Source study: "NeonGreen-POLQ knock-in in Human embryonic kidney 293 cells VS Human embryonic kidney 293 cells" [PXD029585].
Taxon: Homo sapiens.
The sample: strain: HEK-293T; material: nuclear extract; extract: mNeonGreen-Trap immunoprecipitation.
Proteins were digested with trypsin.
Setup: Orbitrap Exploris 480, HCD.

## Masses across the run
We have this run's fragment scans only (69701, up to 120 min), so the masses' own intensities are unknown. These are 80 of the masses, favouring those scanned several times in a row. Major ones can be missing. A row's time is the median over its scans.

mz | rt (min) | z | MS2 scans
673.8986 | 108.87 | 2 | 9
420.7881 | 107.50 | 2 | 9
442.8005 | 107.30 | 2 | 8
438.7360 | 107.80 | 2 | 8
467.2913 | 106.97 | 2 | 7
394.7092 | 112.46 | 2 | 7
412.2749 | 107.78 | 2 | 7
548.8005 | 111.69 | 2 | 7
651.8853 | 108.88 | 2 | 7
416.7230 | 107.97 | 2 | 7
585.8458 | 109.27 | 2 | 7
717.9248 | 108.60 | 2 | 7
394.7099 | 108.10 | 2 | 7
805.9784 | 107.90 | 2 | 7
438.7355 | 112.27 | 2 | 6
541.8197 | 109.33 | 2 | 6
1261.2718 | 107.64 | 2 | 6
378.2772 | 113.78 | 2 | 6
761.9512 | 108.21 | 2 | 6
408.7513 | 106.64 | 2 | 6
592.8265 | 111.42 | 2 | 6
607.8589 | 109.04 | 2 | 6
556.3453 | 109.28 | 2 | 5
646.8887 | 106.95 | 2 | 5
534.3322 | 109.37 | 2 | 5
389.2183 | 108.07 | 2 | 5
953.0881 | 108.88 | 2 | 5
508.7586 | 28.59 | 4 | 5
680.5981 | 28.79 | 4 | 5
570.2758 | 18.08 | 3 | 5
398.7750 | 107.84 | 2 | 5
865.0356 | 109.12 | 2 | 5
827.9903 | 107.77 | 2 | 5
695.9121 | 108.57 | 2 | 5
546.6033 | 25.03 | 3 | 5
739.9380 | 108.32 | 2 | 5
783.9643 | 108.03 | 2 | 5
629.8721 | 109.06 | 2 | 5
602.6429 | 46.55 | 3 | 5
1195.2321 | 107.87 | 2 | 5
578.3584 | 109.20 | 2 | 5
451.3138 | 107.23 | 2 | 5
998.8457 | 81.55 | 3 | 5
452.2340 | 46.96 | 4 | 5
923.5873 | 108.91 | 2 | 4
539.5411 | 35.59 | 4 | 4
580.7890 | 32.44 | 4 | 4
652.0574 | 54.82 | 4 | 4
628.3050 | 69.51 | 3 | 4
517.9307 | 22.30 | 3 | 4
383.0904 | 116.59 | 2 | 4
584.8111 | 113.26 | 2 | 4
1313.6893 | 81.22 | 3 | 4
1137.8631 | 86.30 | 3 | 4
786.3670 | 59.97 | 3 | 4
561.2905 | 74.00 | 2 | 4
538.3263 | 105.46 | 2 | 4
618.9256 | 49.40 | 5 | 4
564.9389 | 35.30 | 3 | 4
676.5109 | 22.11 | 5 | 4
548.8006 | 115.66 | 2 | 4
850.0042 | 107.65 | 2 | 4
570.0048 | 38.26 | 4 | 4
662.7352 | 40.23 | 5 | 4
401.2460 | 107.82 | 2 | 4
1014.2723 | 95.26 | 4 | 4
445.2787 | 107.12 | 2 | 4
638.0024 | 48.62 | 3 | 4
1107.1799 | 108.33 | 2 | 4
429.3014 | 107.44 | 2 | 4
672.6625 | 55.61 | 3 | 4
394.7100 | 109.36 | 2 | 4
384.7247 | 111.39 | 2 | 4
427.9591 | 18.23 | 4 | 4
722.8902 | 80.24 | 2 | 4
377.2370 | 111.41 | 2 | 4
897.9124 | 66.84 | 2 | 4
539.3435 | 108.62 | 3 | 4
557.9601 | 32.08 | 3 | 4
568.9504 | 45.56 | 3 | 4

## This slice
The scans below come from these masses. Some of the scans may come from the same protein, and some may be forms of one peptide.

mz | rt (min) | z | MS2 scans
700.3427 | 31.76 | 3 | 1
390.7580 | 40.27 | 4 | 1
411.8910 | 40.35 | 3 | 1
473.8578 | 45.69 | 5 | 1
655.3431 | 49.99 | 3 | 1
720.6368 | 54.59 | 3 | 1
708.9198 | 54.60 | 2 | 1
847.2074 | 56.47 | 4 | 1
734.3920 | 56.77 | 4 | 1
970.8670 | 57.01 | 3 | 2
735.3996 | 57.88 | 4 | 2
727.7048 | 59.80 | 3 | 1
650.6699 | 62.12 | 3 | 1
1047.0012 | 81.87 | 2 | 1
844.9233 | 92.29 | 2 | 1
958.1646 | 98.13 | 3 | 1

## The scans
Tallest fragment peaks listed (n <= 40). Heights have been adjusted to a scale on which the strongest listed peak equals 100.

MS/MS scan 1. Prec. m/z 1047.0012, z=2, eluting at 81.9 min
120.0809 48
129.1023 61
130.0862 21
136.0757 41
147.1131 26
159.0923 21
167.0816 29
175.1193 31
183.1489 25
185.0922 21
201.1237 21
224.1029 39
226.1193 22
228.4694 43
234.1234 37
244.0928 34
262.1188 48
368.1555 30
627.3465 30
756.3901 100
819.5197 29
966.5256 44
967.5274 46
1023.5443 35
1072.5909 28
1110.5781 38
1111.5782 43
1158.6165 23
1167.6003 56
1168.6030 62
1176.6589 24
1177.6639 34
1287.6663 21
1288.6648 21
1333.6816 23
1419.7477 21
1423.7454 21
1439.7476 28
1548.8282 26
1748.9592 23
Labelled peaks: y2 +YW 368.1555, y11 1439.7476, b2 +NF 262.1188, a2 234.1234, imm. F 120.0809, imm. Y 136.0757, imm. W 159.0923
Candidate: NFNYDPQLIQHQNLYW [0.60]
Protein: Zinc finger protein 566 (ZNF566, Q969W8), if the peptide is right

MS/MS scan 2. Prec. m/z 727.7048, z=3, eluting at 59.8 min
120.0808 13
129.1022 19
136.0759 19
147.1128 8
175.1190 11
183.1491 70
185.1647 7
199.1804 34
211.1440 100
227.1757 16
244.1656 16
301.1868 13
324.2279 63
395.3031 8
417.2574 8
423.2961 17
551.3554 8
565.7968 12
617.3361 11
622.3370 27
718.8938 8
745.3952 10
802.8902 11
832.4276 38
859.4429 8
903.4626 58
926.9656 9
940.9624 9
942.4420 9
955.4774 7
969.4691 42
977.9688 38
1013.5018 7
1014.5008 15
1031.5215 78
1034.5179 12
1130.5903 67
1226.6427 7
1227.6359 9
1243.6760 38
Labelled peaks: y1 +K 147.1128, y2 +P 244.1656, y3 +G 301.1868, y15++ 942.4420, y16++ +A 977.9688, y17++ +L 1034.5179, b2 +LL 227.1757, b13++ 802.8902, b15++ +LY 940.9624, b16++ +G 969.4691, y1-H2O 129.1022, a2 199.1804, imm. F 120.0808, imm. Y 136.0759
Candidate: LLAAFEEREREMELYGPK [0.90]
Protein: Chromobox protein homolog 8 (CBX8, Q9HC52)

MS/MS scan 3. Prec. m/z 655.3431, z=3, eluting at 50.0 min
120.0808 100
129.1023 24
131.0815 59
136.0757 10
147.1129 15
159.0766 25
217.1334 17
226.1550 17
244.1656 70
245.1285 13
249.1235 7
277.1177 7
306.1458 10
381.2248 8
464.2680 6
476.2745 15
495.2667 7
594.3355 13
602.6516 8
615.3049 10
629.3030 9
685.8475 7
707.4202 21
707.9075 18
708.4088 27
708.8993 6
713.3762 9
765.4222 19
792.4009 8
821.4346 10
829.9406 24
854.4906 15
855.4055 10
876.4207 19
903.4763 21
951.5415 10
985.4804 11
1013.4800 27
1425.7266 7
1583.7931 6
Labelled peaks: y1 +K 147.1129, y2 +P 244.1656, y10 1013.4800, b10 951.5415, b10++ 476.2745, y1-H2O 129.1023, y2-H2O 226.1550
Candidate: KLPAGNSVSPPSAESNSPPK [0.30]
Protein: Tudor domain-containing protein 1 (TDRD1, Q9BXT4), if the peptide is right

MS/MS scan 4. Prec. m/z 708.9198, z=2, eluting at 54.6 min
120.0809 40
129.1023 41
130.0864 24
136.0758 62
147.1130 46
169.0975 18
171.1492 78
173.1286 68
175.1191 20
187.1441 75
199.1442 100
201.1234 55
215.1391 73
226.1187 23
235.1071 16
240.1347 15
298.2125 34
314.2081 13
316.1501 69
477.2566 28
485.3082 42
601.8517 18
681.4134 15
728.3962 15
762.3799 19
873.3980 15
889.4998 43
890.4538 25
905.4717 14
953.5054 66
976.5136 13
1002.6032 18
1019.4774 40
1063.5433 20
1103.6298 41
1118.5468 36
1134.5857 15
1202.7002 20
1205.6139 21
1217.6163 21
Labelled peaks: y1 +K 147.1130, y8 889.4998, y10 +TL 1103.6298, y11 +V 1202.7002, y11++ 601.8517, b2 +TL 215.1391, b3 +V 314.2081, y1-H2O 129.1023, y1-NH3 130.0864, a2 187.1441
Candidate: TLVTLGKEDLSIK [0.90]
Protein: [Pyruvate dehydrogenase (acetyl-transferring)] kinase isozyme 3, mitochondrial (PDK3, Q15120)
Further peaks fit a co-eluting peptide: SLDFPQNEPQIK, 2+, precursor 708.36. Ions: b2 201.1234, b3 316.1501, y4 485.3082, y6 728.3962, y8 953.5054

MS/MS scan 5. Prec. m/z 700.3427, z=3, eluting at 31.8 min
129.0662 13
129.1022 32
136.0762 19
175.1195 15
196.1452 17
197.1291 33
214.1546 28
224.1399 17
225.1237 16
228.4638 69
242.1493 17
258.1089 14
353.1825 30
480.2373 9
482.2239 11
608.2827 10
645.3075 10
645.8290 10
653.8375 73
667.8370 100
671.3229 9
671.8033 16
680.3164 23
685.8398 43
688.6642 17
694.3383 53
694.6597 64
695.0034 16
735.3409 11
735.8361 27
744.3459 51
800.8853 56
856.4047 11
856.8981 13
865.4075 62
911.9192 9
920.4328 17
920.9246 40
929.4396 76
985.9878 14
Labelled peaks: y1 +R 175.1195, y10++ 680.3164, y11++ +Q 744.3459, y12++ +L 800.8853, y13++ +E 865.4075, y14++ +Q 929.4396, y15++ +L 985.9878, b2 +QL 242.1493, y10-NH3++ 671.8033, y11-H2O++ 735.3409, y11-NH3++ 735.8361, y13-H2O++ 856.4047, y13-NH3++ 856.8981, y14-H2O++ 920.4328, y14-NH3++ 920.9246, b2-H2O 224.1399, b2-NH3 225.1237, b3-NH3 353.1825, b4-NH3 482.2239, a2 214.1546, prec-H2O+++ 694.3383, prec-NH3+++ 694.6597, internal QE 258.1089
Candidate: QLQELQQQQEEEERQR [0.90]
Protein: Nitric oxide-associated protein 1 (NOA1, Q8NC60)

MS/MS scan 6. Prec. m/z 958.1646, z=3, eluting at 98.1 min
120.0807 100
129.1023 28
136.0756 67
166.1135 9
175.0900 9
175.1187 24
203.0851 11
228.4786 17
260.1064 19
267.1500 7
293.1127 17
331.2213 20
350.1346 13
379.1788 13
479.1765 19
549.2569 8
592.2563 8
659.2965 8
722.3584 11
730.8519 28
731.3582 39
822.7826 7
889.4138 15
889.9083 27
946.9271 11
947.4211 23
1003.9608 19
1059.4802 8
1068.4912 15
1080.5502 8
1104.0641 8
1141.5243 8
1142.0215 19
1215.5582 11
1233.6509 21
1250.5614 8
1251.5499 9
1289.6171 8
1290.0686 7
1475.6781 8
Labelled peaks: y24++ 1233.6509, b2 +MA 203.0851, b3 +G 260.1064, y1-H2O 129.1023, a2 175.0900, imm. F 120.0807
Candidate: MAGFPPLVAEDIMLKEGLGASEAVADIK [0.60]
Protein: Nitric oxide-associated protein 1 (NOA1, Q8NC60), if the peptide is right
Further peaks fit a co-eluting peptide: ADYEIASKEQDFFFELDAMDHLQSFIADCDRR, 4+, precursor 957.19. Ions: y1 175.1187, y2 331.2213, b3 350.1346, b4 479.1765, y4 549.2569, b11 1250.5614

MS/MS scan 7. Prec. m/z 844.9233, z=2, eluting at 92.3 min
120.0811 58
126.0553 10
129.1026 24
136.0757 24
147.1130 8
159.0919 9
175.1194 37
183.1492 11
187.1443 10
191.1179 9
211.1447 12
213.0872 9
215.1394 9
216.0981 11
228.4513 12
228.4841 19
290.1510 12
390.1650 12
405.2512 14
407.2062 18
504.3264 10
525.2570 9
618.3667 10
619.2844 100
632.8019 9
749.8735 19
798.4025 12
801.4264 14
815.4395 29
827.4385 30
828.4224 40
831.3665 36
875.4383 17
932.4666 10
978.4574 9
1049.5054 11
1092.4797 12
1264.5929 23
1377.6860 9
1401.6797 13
Labelled peaks: no assignments
Candidate: not identified

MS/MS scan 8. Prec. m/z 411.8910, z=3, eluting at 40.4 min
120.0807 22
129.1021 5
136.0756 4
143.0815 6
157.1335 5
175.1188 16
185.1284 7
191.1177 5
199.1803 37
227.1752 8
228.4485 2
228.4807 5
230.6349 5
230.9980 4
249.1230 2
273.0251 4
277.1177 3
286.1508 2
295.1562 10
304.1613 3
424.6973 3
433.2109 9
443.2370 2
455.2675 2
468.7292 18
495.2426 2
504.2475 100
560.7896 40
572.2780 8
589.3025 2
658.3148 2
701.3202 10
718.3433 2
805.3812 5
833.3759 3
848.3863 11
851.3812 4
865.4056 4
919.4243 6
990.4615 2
Compared with scan 2, the neutral mass is about 947.44 Da lighter. The peaks in common include that scan's b2. Moved by the same mass, divided by the ion's charge: scan 2's y15++ to 468.7292 (y7++ here), y16++ to 504.2475 (y8++ here), y17++ to 560.7896 (y9++ here).
Labelled peaks: y1 +R 175.1188, y2 +E 304.1613, y3++ +R 230.6349, y4 +E 589.3025, y4++ 295.1562, y5 +E 718.3433, y6++ +F 433.2109, y7++ +A 468.7292, y8++ +A 504.2475, y9++ +L 560.7896, b2 +LL 227.1752, y2-H2O 286.1508, y3-NH3 443.2370, y4-NH3 572.2780, y5-NH3 701.3202, y6-NH3 848.3863, y6-NH3++ 424.6973, y7-NH3 919.4243, y8-NH3 990.4615, y8-H2O++ 495.2426, a2 199.1803, internal AA 143.0815, internal LA-CO 157.1335, internal LA 185.1284, internal FE-CO 249.1230, internal FE 277.1177, imm. F 120.0807
Candidate: LLAAFEERER [0.99]
Protein: Chromobox protein homolog 8 (CBX8, Q9HC52)

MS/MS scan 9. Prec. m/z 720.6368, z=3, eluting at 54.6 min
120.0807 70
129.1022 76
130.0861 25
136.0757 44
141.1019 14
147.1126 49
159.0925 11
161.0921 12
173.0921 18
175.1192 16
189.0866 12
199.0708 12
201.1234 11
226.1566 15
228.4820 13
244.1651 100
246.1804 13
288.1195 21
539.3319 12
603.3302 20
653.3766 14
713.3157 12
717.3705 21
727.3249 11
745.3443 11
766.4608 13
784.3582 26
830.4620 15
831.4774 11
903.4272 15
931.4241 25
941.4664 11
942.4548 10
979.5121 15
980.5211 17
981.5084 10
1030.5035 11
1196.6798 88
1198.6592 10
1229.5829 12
Labelled peaks: no assignments
Candidate: no reliable match

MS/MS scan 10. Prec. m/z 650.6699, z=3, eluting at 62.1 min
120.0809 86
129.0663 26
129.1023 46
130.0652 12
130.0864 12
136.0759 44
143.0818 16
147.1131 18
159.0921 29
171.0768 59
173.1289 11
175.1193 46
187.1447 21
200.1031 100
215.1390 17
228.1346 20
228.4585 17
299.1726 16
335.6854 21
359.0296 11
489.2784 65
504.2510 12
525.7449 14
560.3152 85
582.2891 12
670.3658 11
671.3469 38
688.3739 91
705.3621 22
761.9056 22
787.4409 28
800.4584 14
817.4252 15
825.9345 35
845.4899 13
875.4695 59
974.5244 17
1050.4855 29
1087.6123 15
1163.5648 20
Labelled peaks: y1 +R 175.1193, y7 705.3621, y11 1050.4855, y11++ 525.7449, imm. F 120.0809, imm. Y 136.0759
Candidate: KDGKKPVFGNACAYAAGPR [0.45]
Protein: Isoform 2 of Epididymal-specific lipocalin-10 (LCN10, Q6JVE6-2), if the peptide is right

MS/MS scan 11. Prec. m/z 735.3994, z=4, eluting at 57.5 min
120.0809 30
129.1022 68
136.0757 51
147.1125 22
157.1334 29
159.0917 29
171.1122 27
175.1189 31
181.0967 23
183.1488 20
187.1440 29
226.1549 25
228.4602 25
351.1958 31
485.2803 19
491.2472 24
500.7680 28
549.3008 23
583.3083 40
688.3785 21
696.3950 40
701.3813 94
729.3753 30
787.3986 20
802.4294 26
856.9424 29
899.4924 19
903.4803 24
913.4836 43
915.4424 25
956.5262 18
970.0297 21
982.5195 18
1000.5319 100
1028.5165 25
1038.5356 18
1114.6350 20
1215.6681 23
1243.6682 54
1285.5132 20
Labelled peaks: y1 +K 147.1125, y4 +SEQ 491.2472, y6 +PI 701.3813, y6++ 351.1958, y7 +T 802.4294, y8 +T 903.4803, y9 +P 1000.5319, y9++ 500.7680, b2 +KP 226.1549, b6 688.3785, b10 1114.6350, b11 +E 1243.6682, b15++ 856.9424, b16++ +I 913.4836, b17++ +L 970.0297, y1-H2O 129.1022, y9-H2O 982.5195, b10-NH3++ 549.3008, b22-H2O++ 1215.6681, internal PKDEI 583.3083, internal PKDEIL 696.3950
Candidate: KPLPDHVS(fo)IVEPKDEILPTTPISEQK [0.35]
Protein: Small ribosomal subunit protein uS3 (RPS3, P23396), if the peptide is right

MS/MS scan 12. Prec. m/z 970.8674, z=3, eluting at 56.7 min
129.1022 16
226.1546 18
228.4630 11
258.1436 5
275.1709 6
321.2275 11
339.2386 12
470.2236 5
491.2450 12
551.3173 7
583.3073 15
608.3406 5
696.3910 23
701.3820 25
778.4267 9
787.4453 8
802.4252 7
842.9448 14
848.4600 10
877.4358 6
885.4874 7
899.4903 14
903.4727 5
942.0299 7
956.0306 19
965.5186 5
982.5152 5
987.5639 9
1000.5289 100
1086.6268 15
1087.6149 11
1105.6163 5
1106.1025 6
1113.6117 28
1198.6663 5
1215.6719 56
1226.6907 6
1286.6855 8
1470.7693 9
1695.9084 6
Labelled peaks: y2 +QK 275.1709, y4 +SE 491.2450, y6 +PI 701.3820, y7 +T 802.4252, y8 +T 903.4727, y9 +P 1000.5289, y10 +L 1113.6117, y11 +I 1226.6907, y13 +DE 1470.7693, y15 +PK 1695.9084, y15++ 848.4600, y23++ 1286.6855, b2 +KP 226.1546, b3 +L 339.2386, b5 +PD 551.3173, b7 +HV 787.4453, b9 +SI 987.5639, b10 +V 1086.6268, b11 +E 1215.6719, b11++ 608.3406, b14++ +PKD 778.4267, b15++ +E 842.9448, b16++ +I 899.4903, b17++ +L 956.0306, y1-H2O 129.1022, y2-NH3 258.1436, y9-H2O 982.5152, b3-H2O 321.2275, internal EPKD 470.2236, internal PKDEI 583.3073, internal PKDEIL 696.3910
Candidate: KPLPDHVSIVEPKDEILPTTPISEQK [0.99]
Protein: Small ribosomal subunit protein uS3 (RPS3, P23396)

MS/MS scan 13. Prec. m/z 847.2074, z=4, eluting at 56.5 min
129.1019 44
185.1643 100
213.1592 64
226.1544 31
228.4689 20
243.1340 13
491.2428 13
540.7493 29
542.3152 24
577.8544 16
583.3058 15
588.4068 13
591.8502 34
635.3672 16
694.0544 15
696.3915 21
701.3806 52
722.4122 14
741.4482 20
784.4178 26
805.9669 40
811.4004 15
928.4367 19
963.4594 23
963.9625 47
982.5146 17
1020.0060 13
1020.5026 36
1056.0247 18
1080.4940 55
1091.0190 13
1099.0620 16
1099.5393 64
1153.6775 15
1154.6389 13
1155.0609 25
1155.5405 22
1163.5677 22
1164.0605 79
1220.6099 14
Labelled peaks: y4 491.2428, y6 +PI 701.3806, y9 +PTT(ph) 1080.4940, y9++ 540.7493, y21++ 1220.6099, b10++ 542.3152, b11++ +V 591.8502, b12++ +S 635.3672, b14++ +IV 741.4482, b15++ +E 805.9669, b19+++ 694.0544, b21++ +IL 1153.6775, y1-H2O 129.1019, y7-H3PO4 784.4178, y9-H3PO4 982.5146, internal PKDEI 583.3058, internal PKDEIL 696.3915
Candidate: IGPKKPLPDHVSIVEPKDEILPTT(ph)PISEQK [0.85]
Protein: Small ribosomal subunit protein uS3 (RPS3, P23396)

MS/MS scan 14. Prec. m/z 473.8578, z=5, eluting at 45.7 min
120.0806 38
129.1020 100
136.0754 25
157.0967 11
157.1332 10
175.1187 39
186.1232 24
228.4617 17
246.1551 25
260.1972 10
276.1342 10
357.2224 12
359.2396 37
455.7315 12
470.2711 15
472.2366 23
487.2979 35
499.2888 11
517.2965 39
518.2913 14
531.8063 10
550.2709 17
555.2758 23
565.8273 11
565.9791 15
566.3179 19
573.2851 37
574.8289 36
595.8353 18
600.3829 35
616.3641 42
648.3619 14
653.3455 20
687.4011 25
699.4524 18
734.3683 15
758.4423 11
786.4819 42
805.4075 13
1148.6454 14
Labelled peaks: y1 +R 175.1187, y2 +A 246.1551, y3 +L 359.2396, y4 +Q 487.2979, y5 +I 600.3829, y6 +V 699.4524, y7 +S 786.4819, y11 1148.6454, y11++ 574.8289, y12++ +F 648.3619, y17+++ 565.9791, b4 472.2366, b5 +T 573.2851, y4-NH3 470.2711, y10-H2O++ 517.2965, y11-H2O++ 565.8273, y11-NH3++ 566.3179, b5-H2O 555.2758, internal GK 186.1232, imm. F 120.0806
Candidate: KLDDTPSGAGKFPAGHSVIQLAR [0.99]
Protein: Chromobox protein homolog 8 (CBX8, Q9HC52)
Further peaks fit a co-eluting peptide: LKEYEAAVEQLK, 3+, precursor 474.26. Ions: y2 260.1972, y5 616.3641, y6 687.4011, b6 734.3683, y7 758.4423, b7 805.4075

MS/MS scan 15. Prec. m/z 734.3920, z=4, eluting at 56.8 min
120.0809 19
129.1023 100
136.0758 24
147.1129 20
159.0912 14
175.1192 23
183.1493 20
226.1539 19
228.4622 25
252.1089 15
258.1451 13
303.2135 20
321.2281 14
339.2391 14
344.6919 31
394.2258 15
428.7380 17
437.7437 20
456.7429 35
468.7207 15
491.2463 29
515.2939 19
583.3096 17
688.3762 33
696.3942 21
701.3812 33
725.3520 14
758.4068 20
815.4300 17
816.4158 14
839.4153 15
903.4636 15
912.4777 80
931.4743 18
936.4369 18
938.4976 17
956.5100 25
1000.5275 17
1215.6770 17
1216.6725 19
Labelled peaks: y1 +K 147.1129, y4 +SEQ 491.2463, y6 +PI 701.3812, y8 +TT 903.4636, y9 +P 1000.5275, b2 +KP 226.1539, b3 +L 339.2391, b6 +PDH 688.3762, b6++ 344.6919, b7++ +V 394.2258, b8++ +S 437.7437, b11 +IVE 1215.6770, b22+++ 815.4300, y1-H2O 129.1023, y2-NH3 258.1451, b3-H2O 321.2281, b8-H2O++ 428.7380, b11 isotope 1216.6725
Candidate: KPLPDHVSIVEPKDEILPTTPISEQK plus an aluminium ion in place of three protons (+23.958 Da), site not determined [0.40]
Protein: Small ribosomal subunit protein uS3 (RPS3, P23396), if the peptide is right

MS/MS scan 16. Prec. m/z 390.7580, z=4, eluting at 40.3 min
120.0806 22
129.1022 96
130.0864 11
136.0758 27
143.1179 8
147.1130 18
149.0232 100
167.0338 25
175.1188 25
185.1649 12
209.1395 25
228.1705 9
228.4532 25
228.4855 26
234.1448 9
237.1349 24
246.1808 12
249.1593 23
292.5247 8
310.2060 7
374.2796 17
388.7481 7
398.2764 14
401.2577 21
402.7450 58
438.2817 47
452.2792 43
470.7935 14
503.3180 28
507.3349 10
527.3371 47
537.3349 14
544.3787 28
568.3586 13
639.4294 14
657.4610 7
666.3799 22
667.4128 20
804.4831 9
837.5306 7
Labelled peaks: y1 +K 147.1130, y2 +V 246.1808, y3 +K 374.2796, y5 +GI 544.3787, y6 +L 657.4610, b2 +HV 237.1349, b5++ +LLR 310.2060, b7 +QG 804.4831, b7++ 402.7450, b8++ +V 452.2792, b10++ +LG 537.3349, y1-H2O 129.1022, y1-NH3 130.0864, y2-H2O 228.1705, a2 209.1395, internal GIKV 398.2764
Candidate: HVLLRQGVLGIKVK [0.99]
Protein: Small ribosomal subunit protein uS3 (RPS3, P23396)

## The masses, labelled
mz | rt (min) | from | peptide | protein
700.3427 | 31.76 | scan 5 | QLQELQQQQEEEERQR | NOA1
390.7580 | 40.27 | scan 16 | HVLLRQGVLGIKVK | RPS3
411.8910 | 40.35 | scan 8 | LLAAFEERER | CBX8
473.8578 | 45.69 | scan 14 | KLDDTPSGAGKFPAGHSVIQLAR | CBX8
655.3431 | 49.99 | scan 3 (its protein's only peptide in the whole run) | KLPAGNSVSPPSAESNSPPK (only a guess) | TDRD1, if the peptide is right (rests on one peptide)
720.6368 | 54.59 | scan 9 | unknown | -
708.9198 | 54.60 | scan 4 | TLVTLGKEDLSIK | PDK3
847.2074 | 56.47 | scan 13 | IGPKKPLPDHVSIVEPKDEILPTT(ph)PISEQK | RPS3
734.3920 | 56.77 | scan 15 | KPLPDHVSIVEPKDEILPTTPISEQK and an aluminium ion in place of three protons (+23.958 Da), position not fixed by the fragments (only a guess) | RPS3, if the peptide is right
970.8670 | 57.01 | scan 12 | KPLPDHVSIVEPKDEILPTTPISEQK | RPS3
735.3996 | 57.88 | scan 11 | KPLPDHVS(fo)IVEPKDEILPTTPISEQK (only a guess) | RPS3, if the peptide is right
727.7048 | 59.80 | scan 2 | LLAAFEEREREMELYGPK | CBX8
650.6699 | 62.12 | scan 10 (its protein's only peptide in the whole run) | KDGKKPVFGNACAYAAGPR (only a guess) | LCN10, if the peptide is right (rests on one peptide)
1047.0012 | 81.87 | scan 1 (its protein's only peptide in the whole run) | NFNYDPQLIQHQNLYW (uncertain) | ZNF566, if the peptide is right (rests on one peptide)
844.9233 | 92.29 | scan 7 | unknown | -
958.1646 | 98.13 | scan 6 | MAGFPPLVAEDIMLKEGLGASEAVADIK (uncertain) | NOA1, if the peptide is right

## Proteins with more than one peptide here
- Scans 2, 8 and 14: 3 peptides of Chromobox protein homolog 8 (CBX8, Q9HC52). These scans cover residues 53-70 and 230-252 of its 389 residues.
- Scans 12, 13 and 16: 3 peptides of Small ribosomal subunit protein uS3 (RPS3, P23396). These scans cover residues 174-187 and 198-227 of its 243 residues. Scans 11 and 15 may belong here too.